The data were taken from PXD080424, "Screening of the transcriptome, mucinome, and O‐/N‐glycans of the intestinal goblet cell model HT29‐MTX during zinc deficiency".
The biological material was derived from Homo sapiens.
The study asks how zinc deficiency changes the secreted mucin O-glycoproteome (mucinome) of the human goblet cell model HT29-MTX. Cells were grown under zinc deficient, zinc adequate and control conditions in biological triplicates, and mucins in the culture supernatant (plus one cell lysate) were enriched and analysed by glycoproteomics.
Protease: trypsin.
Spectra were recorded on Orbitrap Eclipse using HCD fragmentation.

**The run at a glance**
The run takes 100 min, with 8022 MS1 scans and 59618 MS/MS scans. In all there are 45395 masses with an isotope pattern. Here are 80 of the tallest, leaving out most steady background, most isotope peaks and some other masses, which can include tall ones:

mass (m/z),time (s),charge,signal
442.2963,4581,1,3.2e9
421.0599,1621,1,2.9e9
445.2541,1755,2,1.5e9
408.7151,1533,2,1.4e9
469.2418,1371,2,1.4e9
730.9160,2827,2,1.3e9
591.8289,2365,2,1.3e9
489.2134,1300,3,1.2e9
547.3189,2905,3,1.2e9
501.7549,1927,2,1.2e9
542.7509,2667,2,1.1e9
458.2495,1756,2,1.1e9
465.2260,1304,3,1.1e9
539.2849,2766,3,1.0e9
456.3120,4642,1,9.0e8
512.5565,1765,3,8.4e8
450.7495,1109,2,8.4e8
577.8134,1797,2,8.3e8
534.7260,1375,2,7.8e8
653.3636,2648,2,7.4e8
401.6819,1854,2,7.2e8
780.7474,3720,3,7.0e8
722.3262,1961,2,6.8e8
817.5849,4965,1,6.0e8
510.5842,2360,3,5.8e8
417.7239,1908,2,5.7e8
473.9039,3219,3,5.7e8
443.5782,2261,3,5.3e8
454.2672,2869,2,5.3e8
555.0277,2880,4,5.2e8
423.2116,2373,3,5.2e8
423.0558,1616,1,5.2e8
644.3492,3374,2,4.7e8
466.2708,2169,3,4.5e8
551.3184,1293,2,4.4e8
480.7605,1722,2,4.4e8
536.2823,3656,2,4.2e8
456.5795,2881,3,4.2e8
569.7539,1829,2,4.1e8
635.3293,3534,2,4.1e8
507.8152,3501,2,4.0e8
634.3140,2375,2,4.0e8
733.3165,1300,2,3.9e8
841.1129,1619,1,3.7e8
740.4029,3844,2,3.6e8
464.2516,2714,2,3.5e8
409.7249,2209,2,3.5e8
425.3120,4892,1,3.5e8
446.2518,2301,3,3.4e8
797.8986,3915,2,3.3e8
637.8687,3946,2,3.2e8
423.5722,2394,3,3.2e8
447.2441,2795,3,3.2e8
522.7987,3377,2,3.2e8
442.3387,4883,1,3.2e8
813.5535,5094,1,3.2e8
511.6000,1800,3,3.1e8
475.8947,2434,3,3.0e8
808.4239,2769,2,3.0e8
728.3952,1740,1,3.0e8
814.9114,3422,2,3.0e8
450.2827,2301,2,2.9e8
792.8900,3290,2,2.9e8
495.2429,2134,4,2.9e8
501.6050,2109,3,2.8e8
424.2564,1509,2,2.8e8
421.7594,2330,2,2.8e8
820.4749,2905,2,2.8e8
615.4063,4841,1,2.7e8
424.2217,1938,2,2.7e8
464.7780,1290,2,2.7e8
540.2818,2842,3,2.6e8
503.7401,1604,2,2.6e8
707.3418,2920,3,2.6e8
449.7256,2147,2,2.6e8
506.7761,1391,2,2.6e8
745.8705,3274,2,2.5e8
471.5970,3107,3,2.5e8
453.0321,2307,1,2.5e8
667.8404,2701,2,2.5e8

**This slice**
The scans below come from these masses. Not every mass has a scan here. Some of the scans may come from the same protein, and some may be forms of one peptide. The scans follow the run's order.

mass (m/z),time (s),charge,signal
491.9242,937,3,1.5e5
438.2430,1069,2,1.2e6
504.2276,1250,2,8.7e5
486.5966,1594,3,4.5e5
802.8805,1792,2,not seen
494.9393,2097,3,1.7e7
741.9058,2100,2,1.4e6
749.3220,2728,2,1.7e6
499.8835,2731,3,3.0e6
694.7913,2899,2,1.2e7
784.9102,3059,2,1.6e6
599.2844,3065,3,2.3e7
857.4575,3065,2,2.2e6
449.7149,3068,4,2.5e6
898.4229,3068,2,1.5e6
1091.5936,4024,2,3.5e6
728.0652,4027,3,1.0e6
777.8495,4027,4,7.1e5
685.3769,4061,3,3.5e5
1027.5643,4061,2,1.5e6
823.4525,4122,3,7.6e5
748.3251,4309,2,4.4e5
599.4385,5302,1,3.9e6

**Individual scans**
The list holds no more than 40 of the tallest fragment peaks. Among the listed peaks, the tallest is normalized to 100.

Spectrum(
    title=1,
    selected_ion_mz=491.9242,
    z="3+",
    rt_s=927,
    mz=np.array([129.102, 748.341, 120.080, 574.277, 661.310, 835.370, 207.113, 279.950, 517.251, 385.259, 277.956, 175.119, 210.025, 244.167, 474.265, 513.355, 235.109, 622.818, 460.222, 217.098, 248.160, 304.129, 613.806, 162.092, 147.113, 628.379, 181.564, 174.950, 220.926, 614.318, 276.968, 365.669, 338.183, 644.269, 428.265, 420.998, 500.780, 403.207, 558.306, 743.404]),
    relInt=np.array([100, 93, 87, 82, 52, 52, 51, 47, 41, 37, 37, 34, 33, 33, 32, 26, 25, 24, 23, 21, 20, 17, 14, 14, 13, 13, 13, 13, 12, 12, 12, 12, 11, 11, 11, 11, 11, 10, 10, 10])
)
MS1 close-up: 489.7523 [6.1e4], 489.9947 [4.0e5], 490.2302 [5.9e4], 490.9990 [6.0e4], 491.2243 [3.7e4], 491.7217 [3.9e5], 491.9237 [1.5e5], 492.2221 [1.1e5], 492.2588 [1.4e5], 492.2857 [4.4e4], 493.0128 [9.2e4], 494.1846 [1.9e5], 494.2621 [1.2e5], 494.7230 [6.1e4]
Match: TKEDEKDDKPIR [90%]
Ion assignments: 175.119 -> y1; 385.259 -> y3; 500.780 -> y8²⁺; 513.355 -> y4; 613.806 -> y10-H2O²⁺; 622.818 -> y10²⁺; 628.379 -> y5; 743.404 -> y6
Another precursor seems to contribute: FSSSGGGGGGGR (2+), giving 235.109 -> b2; 403.207 -> y5; 517.251 -> y7; 574.277 -> y8; 661.310 -> y9; 748.341 -> y10; 835.370 -> y11

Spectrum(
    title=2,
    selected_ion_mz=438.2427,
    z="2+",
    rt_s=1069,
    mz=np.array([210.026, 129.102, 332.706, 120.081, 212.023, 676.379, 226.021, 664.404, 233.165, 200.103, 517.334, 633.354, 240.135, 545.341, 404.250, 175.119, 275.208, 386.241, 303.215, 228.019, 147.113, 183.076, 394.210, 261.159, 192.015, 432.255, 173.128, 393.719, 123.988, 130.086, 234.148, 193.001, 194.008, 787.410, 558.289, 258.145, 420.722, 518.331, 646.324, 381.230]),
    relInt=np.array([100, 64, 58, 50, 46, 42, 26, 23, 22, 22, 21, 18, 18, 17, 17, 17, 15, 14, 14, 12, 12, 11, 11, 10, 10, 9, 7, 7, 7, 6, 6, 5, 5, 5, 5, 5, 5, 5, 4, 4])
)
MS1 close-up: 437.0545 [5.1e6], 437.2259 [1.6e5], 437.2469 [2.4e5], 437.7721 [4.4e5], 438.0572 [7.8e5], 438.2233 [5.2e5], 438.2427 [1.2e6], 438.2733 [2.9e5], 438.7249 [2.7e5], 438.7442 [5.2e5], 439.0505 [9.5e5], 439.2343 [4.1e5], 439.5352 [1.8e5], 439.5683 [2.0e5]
Match: AQMIEKR [99%]
Ion assignments: 175.119 -> y1; 183.076 -> b2-NH3; 200.103 -> b2; 303.215 -> y2; 393.719 -> y6-H2O²⁺; 394.210 -> y6-NH3²⁺; 432.255 -> y3; 545.341 -> y4; 676.379 -> y5; 787.410 -> y6-NH3

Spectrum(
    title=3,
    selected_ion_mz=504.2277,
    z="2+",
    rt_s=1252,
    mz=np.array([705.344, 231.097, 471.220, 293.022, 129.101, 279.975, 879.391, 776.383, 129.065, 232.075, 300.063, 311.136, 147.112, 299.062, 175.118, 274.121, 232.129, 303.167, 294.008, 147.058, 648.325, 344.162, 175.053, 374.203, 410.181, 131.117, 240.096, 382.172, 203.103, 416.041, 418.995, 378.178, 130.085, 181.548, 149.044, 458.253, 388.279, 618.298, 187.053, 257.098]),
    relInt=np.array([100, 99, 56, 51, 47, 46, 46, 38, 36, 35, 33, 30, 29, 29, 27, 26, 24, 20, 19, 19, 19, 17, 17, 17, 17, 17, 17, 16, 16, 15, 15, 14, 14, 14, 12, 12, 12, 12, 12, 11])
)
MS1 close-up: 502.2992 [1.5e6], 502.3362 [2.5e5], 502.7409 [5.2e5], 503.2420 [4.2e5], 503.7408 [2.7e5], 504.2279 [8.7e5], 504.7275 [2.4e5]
Match: AC[+57.0215]AGSEDAVK [85%]; something unlisted [15%]
Ion assignments: 129.101 -> y1-H2O; 130.085 -> y1-NH3; 147.112 -> y1; 232.075 -> b2; 648.325 -> y6; 705.344 -> y7; 776.383 -> y8

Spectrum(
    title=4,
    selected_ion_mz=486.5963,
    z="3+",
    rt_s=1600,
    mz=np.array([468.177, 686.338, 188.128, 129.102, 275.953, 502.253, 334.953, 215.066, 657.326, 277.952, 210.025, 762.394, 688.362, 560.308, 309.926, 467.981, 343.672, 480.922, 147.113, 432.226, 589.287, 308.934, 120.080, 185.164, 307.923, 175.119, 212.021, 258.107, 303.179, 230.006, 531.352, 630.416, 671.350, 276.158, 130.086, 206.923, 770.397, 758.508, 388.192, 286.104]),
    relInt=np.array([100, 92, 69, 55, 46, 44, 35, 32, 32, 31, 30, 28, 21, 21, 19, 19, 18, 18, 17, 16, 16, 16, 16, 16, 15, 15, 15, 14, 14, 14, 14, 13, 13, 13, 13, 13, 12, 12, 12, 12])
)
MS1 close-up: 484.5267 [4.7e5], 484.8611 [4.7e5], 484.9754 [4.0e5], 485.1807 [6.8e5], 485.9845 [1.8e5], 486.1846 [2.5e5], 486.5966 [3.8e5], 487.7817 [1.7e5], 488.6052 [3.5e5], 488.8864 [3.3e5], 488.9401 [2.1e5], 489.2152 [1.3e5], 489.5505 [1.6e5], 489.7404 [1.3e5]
Match: ERELELQKEQR [99%]
Ion assignments: 175.119 -> y1; 303.179 -> y2; 432.226 -> y3; 480.922 -> p-NH3³⁺; 560.308 -> y4; 657.326 -> b5; 671.350 -> y5-NH3; 688.362 -> y5; 770.397 -> b6

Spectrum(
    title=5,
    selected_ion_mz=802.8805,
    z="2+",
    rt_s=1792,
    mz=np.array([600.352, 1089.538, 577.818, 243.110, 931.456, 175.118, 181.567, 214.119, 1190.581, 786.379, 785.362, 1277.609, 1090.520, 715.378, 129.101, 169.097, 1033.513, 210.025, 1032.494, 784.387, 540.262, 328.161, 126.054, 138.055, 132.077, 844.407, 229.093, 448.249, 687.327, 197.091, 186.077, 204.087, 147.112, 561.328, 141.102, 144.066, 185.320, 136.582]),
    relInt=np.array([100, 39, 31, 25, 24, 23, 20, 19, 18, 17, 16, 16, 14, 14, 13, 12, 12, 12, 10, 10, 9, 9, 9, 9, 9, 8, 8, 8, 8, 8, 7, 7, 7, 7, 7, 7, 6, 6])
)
Match: VNNSTGTSEDPSLQR [99%]
Ion assignments: 175.118 -> y1; 197.091 -> b2-NH3; 214.119 -> b2; 229.093 -> internal NN; 328.161 -> b3; 600.352 -> y5; 687.327 -> y13-H2O²⁺; 715.378 -> y6; 844.407 -> y7; 931.456 -> y8; 1032.494 -> y9; 1089.538 -> y10; 1190.581 -> y11; 1277.609 -> y12

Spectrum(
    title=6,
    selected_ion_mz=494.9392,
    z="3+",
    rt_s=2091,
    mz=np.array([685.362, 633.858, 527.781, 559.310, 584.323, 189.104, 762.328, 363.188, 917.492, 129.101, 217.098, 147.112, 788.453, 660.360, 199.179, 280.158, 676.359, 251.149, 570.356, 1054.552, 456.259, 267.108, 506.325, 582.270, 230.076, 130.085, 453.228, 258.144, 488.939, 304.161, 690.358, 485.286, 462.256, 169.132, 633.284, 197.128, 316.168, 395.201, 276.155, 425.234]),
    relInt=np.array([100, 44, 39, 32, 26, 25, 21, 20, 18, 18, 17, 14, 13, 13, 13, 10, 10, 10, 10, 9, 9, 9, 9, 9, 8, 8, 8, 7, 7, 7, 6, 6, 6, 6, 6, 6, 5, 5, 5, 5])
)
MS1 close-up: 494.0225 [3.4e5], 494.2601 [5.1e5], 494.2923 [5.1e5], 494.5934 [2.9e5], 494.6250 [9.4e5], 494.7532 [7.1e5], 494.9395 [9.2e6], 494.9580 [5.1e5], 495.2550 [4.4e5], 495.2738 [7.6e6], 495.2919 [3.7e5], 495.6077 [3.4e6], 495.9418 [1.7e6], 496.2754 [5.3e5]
Match: LCVLHEKTPVSEK [99%]
Ion assignments: 129.101 -> y1-H2O; 130.085 -> y1-NH3; 147.112 -> y1; 169.132 -> internal PV-CO; 189.104 -> a2; 197.128 -> internal PV; 217.098 -> b2; 251.149 -> internal LH; 258.144 -> y2-H2O; 267.108 -> internal HE; 276.155 -> y2; 280.158 -> y5²⁺; 316.168 -> b3; 363.188 -> y3; 395.201 -> internal HEK; 453.228 -> internal CVLH; 462.256 -> y4; 488.939 -> p-H2O³⁺; 527.781 -> y9²⁺; 559.310 -> y5; 584.323 -> y10²⁺; 633.858 -> y11²⁺; 660.360 -> y6; 676.359 -> y12-H2O²⁺; 685.362 -> y12²⁺; 788.453 -> y7; 917.492 -> y8; 1054.552 -> y9

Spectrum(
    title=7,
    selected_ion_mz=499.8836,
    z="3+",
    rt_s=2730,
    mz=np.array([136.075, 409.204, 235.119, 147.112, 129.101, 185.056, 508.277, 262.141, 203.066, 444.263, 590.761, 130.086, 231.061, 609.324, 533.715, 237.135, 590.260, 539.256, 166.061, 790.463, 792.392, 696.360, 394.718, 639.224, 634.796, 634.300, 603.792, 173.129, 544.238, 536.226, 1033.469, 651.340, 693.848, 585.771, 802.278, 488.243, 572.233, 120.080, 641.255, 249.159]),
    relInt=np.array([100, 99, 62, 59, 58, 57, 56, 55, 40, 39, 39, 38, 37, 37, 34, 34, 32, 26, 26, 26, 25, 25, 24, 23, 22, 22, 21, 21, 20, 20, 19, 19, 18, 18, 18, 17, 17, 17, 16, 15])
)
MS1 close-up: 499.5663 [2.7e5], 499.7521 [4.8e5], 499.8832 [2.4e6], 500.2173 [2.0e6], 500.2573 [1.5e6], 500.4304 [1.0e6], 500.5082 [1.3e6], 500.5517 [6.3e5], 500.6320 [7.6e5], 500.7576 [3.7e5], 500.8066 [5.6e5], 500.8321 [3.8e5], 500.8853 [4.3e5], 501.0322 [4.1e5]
Match: DDPHACYSTVFDK [99%]
Ion assignments: 120.080 -> F immonium; 129.101 -> y1-H2O; 130.086 -> y1-NH3; 136.075 -> Y immonium; 147.112 -> y1; 203.066 -> a2; 231.061 -> b2; 235.119 -> internal PH; 262.141 -> y2; 409.204 -> y3; 508.277 -> y4; 572.233 -> internal PHACY; 585.771 -> y10²⁺; 609.324 -> y5; 634.300 -> y11²⁺; 634.796 -> y11²⁺+i; 639.224 -> b6; 696.360 -> y6; 802.278 -> b7; 1033.469 -> y9

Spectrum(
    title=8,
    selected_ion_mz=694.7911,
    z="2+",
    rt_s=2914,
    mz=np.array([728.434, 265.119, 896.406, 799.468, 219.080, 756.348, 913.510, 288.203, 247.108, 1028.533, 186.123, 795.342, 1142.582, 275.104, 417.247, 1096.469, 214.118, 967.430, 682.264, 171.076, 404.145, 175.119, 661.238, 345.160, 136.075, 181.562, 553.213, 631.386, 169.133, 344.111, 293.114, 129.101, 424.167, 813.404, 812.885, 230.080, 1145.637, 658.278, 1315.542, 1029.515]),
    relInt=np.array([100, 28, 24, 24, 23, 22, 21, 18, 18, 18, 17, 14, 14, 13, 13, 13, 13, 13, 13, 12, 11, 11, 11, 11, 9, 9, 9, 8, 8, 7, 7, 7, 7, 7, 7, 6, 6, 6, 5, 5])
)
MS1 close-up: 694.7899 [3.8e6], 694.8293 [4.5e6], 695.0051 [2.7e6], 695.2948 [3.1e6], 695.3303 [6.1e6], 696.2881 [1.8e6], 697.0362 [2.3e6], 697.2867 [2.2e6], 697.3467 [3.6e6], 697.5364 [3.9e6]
Match: EYEATLEECCAK [99%]
Ion assignments: 129.101 -> y1-H2O; 136.075 -> Y immonium; 265.119 -> a2; 275.104 -> b2-H2O; 293.114 -> b2; 404.145 -> b3-H2O; 424.167 -> y4; 553.213 -> y5; 682.264 -> y6; 795.342 -> y7; 967.430 -> y9; 1096.469 -> y10

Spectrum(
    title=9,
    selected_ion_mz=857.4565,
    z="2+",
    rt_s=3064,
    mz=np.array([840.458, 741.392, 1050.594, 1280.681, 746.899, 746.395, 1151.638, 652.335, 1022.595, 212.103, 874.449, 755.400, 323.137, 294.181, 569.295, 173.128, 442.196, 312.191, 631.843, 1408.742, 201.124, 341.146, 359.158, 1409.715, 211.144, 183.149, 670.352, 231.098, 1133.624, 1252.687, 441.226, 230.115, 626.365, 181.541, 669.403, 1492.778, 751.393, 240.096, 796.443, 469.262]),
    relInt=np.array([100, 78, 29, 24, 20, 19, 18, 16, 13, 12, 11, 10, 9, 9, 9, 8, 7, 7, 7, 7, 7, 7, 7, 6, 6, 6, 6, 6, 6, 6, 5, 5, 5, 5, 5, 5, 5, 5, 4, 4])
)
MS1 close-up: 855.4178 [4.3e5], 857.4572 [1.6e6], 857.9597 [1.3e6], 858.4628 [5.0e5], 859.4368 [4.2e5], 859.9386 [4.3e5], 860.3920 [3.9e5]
Match: VALRGEDVPLTEQTVS [99%]
Ion assignments: 173.128 -> internal TV-CO; 183.149 -> internal PL-CO; 201.124 -> internal TV; 211.144 -> internal PL; 212.103 -> internal QT-H2O; 230.115 -> internal QT; 231.098 -> internal TE; 294.181 -> internal PLT-H2O; 312.191 -> internal PLT; 341.146 -> internal TEQ-H2O; 359.158 -> internal TEQ; 469.262 -> b9²⁺; 569.295 -> internal PLTEQ; 626.365 -> b6; 631.843 -> b12-H2O²⁺; 741.392 -> b7; 746.395 -> b14-H2O²⁺; 746.899 -> b14-NH3²⁺; 755.400 -> b14²⁺; 840.458 -> b8; 874.449 -> y8; 1022.595 -> a10; 1050.594 -> b10; 1133.624 -> b11-H2O; 1151.638 -> b11; 1252.687 -> a12; 1280.681 -> b12; 1408.742 -> b13; 1492.778 -> b14-NH3

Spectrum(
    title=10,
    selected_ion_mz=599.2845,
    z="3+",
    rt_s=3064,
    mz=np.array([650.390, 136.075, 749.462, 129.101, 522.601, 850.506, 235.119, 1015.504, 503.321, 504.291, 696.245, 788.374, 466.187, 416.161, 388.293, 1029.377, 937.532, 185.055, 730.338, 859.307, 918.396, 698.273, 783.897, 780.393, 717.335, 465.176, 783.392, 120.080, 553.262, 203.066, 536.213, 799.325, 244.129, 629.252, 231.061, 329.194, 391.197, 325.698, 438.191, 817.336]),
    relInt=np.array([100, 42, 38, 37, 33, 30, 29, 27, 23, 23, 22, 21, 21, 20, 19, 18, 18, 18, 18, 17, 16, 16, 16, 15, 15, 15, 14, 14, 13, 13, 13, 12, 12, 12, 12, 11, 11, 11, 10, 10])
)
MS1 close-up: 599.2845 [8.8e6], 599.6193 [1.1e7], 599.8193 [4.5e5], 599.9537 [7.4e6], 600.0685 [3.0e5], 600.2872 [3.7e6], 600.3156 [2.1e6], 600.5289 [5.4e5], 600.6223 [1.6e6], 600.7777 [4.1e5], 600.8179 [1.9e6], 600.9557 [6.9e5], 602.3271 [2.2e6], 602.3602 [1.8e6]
Match: DDPHAC[+57.0215]YSTVFDKLK [99%]
Ion assignments: 120.080 -> F immonium; 129.101 -> y1-H2O; 136.075 -> Y immonium; 203.066 -> a2; 231.061 -> b2; 235.119 -> internal PH; 244.129 -> internal DK; 325.698 -> y5²⁺; 388.293 -> y3; 391.197 -> internal FDK; 465.176 -> b4; 466.187 -> internal PHAC[+57.0215]; 503.321 -> y4; 522.601 -> y13³⁺; 536.213 -> b5; 629.252 -> internal PHAC[+57.0215]Y; 650.390 -> y5; 696.245 -> b6; 749.462 -> y6; 783.392 -> y13²⁺; 783.897 -> y13²⁺+i; 850.506 -> y7; 859.307 -> b7; 937.532 -> y8; 1029.377 -> b9-H2O

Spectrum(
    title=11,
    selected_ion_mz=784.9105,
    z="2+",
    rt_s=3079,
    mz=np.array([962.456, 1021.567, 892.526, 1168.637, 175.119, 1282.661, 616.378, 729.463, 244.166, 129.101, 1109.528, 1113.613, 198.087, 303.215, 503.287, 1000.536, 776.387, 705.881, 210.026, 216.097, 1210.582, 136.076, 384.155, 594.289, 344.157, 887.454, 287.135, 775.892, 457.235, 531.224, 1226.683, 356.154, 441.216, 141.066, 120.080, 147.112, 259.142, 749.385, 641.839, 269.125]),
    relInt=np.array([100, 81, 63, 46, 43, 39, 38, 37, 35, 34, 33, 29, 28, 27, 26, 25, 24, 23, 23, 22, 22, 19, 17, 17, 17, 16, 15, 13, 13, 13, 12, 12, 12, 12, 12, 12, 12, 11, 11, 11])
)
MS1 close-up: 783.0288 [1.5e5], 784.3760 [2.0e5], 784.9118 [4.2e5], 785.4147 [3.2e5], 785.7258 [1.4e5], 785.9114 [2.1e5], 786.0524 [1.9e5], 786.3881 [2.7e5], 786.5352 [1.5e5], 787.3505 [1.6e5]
Match: QTNGFVQRHAPWK [90%]
Ion assignments: 120.080 -> F immonium; 129.101 -> y1-H2O; 147.112 -> y1; 344.157 -> b3; 384.155 -> b4-NH3; 457.235 -> b8-H2O²⁺; 531.224 -> b5-NH3; 775.892 -> p-H2O²⁺; 776.387 -> p-NH3²⁺; 1021.567 -> y8; 1168.637 -> y9

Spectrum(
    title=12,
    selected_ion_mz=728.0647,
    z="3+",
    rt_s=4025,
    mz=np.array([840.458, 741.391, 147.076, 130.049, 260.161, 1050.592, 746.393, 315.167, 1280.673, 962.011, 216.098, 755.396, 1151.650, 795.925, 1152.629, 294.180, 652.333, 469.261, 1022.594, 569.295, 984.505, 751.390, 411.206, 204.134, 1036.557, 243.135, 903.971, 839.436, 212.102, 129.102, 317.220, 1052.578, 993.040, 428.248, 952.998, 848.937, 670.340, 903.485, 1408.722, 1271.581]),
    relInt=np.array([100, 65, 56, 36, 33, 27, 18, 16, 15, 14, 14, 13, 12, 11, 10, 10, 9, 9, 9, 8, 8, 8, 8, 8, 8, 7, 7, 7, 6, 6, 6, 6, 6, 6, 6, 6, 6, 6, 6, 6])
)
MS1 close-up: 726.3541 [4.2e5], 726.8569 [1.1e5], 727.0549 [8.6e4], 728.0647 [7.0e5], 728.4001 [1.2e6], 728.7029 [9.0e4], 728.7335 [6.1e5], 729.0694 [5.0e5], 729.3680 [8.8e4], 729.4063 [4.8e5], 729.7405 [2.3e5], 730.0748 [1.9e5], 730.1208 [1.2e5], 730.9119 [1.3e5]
Compared with scan 9, the neutral mass is about 468.27 Da heavier. The peaks in common include scan 9's b7, b8, b9²⁺, b10, b11, b12, b13 and b14²⁺.
Match: VALRGEDVPLTEQTVSQVLQ [99%]
Ion assignments: 130.049 -> y1-NH3; 147.076 -> y1; 216.098 -> internal SQ; 243.135 -> y2-NH3; 260.161 -> y2; 315.167 -> internal VSQ; 428.248 -> internal SQVL; 469.261 -> b9²⁺; 569.295 -> internal PLTEQ; 670.340 -> internal PLTEQT; 741.391 -> b7; 746.393 -> b14-H2O²⁺; 755.396 -> b14²⁺; 795.925 -> b15-H2O²⁺; 839.436 -> b16-H2O²⁺; 840.458 -> b8; 903.485 -> b17-H2O²⁺; 903.971 -> b17-NH3²⁺; 952.998 -> b18-H2O²⁺; 962.011 -> b18²⁺; 1022.594 -> a10; 1050.592 -> b10; 1151.650 -> b11; 1280.673 -> b12; 1408.722 -> b13

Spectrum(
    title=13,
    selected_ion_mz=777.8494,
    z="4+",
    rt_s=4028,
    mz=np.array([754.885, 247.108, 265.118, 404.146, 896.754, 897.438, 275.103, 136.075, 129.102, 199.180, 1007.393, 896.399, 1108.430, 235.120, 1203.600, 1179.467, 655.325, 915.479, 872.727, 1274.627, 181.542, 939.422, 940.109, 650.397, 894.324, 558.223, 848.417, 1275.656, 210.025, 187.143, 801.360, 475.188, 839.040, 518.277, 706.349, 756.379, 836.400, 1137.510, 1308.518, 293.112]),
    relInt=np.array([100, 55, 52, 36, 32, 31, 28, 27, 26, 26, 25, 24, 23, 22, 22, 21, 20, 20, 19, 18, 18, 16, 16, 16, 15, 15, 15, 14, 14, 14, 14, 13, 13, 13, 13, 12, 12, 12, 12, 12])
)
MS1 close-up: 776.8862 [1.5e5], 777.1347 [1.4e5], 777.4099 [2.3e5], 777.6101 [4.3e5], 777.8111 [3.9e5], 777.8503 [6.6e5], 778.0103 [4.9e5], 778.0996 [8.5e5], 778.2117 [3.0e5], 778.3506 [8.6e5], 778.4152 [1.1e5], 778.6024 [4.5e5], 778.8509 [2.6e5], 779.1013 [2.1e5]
Match: EYEATLEECCAKDDPHACYSTVFDKLK [90%]
Ion assignments: 129.102 -> y1-H2O; 136.075 -> Y immonium; 235.120 -> internal PH; 265.118 -> a2; 275.103 -> b2-H2O; 293.112 -> b2; 404.146 -> b3-H2O; 475.188 -> b4-H2O; 650.397 -> y5; 706.349 -> y12²⁺; 754.885 -> y13²⁺; 801.360 -> y21³⁺; 839.040 -> y22³⁺; 872.727 -> y23³⁺; 896.399 -> y24³⁺; 939.422 -> y25³⁺; 1203.600 -> y10; 1274.627 -> y11

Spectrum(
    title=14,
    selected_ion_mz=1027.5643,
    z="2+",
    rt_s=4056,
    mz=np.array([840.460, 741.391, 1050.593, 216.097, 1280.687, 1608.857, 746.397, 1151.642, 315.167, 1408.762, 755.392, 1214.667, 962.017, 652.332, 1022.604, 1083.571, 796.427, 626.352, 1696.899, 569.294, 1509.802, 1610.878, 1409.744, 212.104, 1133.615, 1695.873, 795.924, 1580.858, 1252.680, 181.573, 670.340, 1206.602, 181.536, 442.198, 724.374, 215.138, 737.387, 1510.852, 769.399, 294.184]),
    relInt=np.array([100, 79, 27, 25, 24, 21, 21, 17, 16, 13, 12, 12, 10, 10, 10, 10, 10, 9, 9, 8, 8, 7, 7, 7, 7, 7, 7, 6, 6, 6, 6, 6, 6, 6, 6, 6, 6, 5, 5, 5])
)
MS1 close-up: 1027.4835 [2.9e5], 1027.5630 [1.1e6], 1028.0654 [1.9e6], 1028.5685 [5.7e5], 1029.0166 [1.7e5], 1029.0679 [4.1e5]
Relative to scan 12, the neutral mass is about 128.06 Da lighter. The peaks in common include that scan's b7, b8, b10, b11, b12, b14²⁺ and b18²⁺.
Match: VALRGEDVPLTEQTVSQVL [99%]
Ion assignments: 215.138 -> internal LT; 216.097 -> internal SQ; 315.167 -> internal VSQ; 569.294 -> internal PLTEQ; 626.352 -> b6; 670.340 -> internal PLTEQT; 724.374 -> b7-NH3; 741.391 -> b7; 746.397 -> b14-H2O²⁺; 755.392 -> b14²⁺; 795.924 -> b15-H2O²⁺; 796.427 -> b15-NH3²⁺; 840.460 -> b8; 962.017 -> b18²⁺; 1022.604 -> a10; 1050.593 -> b10; 1133.615 -> b11-H2O; 1151.642 -> b11; 1214.667 -> y11; 1280.687 -> b12; 1408.762 -> b13; 1509.802 -> b14; 1580.858 -> a15; 1608.857 -> b15; 1695.873 -> b16

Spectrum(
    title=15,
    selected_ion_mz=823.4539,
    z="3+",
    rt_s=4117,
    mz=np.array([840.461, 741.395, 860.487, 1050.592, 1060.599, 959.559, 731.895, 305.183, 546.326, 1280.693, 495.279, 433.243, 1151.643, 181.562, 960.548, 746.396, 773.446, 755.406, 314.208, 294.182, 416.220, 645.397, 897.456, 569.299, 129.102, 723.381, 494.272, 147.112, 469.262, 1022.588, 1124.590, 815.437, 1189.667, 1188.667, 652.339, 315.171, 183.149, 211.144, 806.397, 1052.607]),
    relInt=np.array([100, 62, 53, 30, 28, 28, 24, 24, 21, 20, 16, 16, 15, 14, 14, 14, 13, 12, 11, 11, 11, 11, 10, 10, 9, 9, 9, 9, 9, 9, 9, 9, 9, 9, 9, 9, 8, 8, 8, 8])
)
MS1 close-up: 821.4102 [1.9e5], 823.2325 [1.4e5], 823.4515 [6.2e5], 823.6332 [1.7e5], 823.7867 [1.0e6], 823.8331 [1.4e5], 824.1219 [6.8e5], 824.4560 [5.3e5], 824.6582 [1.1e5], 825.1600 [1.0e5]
Relative to scan 12, the neutral mass is about 286.17 Da heavier. Shared peaks include scan 12's b7, b8, b9²⁺, b10, b11, b12 and b14²⁺. Shifted by that mass: that scan's y1 to 433.243 (y4 here), y2 to 546.326 (y5 here).
Match: VALRGEDVPLTEQTVSQVLQSAK [99%]
Ion assignments: 129.102 -> y1-H2O; 147.112 -> y1; 183.149 -> internal PL-CO; 211.144 -> internal PL; 305.183 -> y3; 416.220 -> y4-NH3; 433.243 -> y4; 469.262 -> b9²⁺; 546.326 -> y5; 569.299 -> internal PLTEQ; 645.397 -> y6; 723.381 -> b7-H2O; 741.395 -> b7; 746.396 -> b14-H2O²⁺; 755.406 -> b14²⁺; 773.446 -> y7; 840.461 -> b8; 860.487 -> y8; 959.559 -> y9; 1050.592 -> b10; 1060.599 -> y10; 1151.643 -> b11; 1188.667 -> y11; 1189.667 -> y11+i; 1280.693 -> b12

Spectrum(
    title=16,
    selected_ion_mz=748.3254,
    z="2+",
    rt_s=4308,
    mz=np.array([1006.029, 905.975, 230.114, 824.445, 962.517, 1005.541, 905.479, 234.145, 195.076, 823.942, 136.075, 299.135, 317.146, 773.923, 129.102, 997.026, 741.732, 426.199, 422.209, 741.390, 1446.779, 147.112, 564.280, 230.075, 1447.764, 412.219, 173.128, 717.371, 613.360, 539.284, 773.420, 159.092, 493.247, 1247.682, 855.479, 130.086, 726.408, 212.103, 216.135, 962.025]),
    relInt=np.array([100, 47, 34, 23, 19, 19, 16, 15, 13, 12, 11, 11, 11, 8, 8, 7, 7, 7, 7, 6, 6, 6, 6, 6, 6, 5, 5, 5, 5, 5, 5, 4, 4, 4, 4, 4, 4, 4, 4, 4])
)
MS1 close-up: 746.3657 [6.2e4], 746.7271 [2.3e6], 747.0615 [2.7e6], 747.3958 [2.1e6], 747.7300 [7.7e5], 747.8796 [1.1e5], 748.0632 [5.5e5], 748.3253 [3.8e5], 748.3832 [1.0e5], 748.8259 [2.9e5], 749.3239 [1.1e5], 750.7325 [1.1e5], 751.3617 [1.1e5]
Match: DNLTLWTSDMQGD [50%]; something unlisted [50%]
Ion assignments: 159.092 -> W immonium; 230.075 -> b2; 426.199 -> b4-H2O; 539.284 -> b5-H2O

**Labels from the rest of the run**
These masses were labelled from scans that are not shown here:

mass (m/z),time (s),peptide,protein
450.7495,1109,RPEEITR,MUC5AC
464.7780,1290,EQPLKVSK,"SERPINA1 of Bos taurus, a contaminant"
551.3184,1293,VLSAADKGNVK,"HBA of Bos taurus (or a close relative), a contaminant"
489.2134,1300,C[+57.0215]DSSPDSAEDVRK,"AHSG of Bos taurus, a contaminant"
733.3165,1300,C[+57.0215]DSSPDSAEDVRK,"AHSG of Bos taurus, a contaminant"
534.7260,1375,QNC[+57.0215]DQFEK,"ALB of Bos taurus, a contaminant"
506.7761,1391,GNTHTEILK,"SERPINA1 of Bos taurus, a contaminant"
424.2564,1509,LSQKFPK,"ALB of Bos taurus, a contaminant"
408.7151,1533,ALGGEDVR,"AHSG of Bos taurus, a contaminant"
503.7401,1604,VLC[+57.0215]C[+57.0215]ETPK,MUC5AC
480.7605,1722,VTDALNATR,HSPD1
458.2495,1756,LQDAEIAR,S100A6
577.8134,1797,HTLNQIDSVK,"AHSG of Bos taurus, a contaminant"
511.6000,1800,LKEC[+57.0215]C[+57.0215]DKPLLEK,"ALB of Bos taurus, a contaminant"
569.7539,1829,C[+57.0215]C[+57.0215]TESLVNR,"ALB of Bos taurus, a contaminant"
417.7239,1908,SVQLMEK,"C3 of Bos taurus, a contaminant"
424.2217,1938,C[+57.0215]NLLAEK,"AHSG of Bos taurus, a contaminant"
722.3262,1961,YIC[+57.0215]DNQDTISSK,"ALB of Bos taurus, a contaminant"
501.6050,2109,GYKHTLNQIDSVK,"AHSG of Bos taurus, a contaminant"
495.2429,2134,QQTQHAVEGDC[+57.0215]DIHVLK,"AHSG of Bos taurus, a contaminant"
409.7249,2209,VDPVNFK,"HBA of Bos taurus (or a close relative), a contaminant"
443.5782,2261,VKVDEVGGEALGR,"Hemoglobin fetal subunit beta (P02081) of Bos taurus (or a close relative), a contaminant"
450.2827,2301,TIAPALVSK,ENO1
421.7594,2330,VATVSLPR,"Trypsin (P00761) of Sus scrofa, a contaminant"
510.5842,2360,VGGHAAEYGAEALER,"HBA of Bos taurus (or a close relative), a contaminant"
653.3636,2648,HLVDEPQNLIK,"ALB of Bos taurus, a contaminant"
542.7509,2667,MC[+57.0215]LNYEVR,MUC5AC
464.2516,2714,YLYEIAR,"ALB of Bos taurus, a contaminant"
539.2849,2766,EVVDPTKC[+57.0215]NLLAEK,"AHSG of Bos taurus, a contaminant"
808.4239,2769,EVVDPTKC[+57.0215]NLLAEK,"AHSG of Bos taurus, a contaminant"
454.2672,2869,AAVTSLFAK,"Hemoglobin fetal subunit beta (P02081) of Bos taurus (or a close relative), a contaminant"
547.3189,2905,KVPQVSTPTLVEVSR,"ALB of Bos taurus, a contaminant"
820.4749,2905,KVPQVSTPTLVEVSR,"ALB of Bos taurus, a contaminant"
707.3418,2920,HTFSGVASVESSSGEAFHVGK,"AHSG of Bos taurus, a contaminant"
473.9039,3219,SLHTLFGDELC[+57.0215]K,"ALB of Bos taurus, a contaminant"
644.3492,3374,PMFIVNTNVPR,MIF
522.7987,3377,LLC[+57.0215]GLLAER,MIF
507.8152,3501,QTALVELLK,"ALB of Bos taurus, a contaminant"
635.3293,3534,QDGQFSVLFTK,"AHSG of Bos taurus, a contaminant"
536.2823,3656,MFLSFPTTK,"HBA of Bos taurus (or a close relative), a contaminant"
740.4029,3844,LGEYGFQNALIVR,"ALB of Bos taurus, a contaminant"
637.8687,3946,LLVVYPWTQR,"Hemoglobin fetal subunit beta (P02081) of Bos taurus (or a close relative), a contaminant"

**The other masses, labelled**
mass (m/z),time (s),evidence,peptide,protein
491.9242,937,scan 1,TKEDEKDDKPIR,PSMC2
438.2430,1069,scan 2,AQMIEKR,SPTAN1
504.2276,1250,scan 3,AC[+57.0215]AGSEDAVK,SPTAN1
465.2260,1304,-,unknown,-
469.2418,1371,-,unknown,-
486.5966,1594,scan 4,ERELELQKEQR,SPTAN1
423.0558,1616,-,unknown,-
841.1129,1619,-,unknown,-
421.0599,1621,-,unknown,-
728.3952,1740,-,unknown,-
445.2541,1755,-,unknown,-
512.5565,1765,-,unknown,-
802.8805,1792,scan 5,VNNSTGTSEDPSLQR,BAIAP2L1
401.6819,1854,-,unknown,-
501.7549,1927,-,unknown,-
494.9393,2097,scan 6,LCVLHEKTPVSEK,"ALB of Bos taurus, a contaminant"
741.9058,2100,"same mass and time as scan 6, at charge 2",LCVLHEKTPVSEK,"ALB of Bos taurus, a contaminant"
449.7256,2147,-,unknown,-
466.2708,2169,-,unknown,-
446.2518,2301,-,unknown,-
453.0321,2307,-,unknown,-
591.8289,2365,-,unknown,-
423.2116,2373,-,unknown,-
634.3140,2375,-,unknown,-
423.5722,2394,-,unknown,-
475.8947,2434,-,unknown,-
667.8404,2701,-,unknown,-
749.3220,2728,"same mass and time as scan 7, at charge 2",DDPHACYSTVFDK,"ALB of Bos taurus, a contaminant"
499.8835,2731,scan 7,DDPHACYSTVFDK,"ALB of Bos taurus, a contaminant"
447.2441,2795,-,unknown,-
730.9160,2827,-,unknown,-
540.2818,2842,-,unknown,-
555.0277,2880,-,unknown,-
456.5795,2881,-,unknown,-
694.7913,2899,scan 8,EYEATLEECCAK,"ALB of Bos taurus, a contaminant"
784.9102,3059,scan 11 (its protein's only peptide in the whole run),QTNGFVQRHAPWK,MARS2 (rests on one peptide)
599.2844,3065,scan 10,DDPHAC[+57.0215]YSTVFDKLK,"ALB of Bos taurus, a contaminant"
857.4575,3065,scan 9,VALRGEDVPLTEQTVS,COPZ1
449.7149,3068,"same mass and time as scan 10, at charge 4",DDPHAC[+57.0215]YSTVFDKLK,"ALB of Bos taurus, a contaminant"
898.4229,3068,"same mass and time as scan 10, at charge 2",DDPHAC[+57.0215]YSTVFDKLK,"ALB of Bos taurus, a contaminant"
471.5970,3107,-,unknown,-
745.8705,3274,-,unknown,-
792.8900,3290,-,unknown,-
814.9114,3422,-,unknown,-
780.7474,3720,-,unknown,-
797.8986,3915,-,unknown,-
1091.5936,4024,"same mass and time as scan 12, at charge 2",VALRGEDVPLTEQTVSQVLQ,COPZ1
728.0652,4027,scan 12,VALRGEDVPLTEQTVSQVLQ,COPZ1
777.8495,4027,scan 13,EYEATLEECCAKDDPHACYSTVFDKLK,"ALB of Bos taurus, a contaminant"
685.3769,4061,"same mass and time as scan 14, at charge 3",VALRGEDVPLTEQTVSQVL,COPZ1
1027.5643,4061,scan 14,VALRGEDVPLTEQTVSQVL,COPZ1
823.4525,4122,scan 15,VALRGEDVPLTEQTVSQVLQSAK,COPZ1
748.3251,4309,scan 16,DNLTLWTSDMQGD (uncertain),"YWHAE, if the peptide is right"
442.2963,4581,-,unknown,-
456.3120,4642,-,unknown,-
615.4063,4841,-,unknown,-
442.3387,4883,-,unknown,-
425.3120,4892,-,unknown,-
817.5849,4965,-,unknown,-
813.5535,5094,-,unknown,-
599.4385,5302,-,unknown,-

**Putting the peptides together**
- Scans 2, 3 and 4: 3 peptides of Spectrin alpha chain, non-erythrocytic 1 (SPTAN1, Q13813). These scans cover residues 1538-1544, 1621-1630 and 2188-2198 of its 2472 residues.
- Scans 6, 7, 8, 10 and 13: 5 peptides of Albumin (ALB, P02769, Bos taurus), a common contaminant. These scans cover residues 375-401 and 483-495 of its 607 residues.
- Scans 9, 12, 14 and 15: 4 peptides of Coatomer subunit zeta-1 (COPZ1, P61923). These scans cover residues 146-168 of its 177 residues.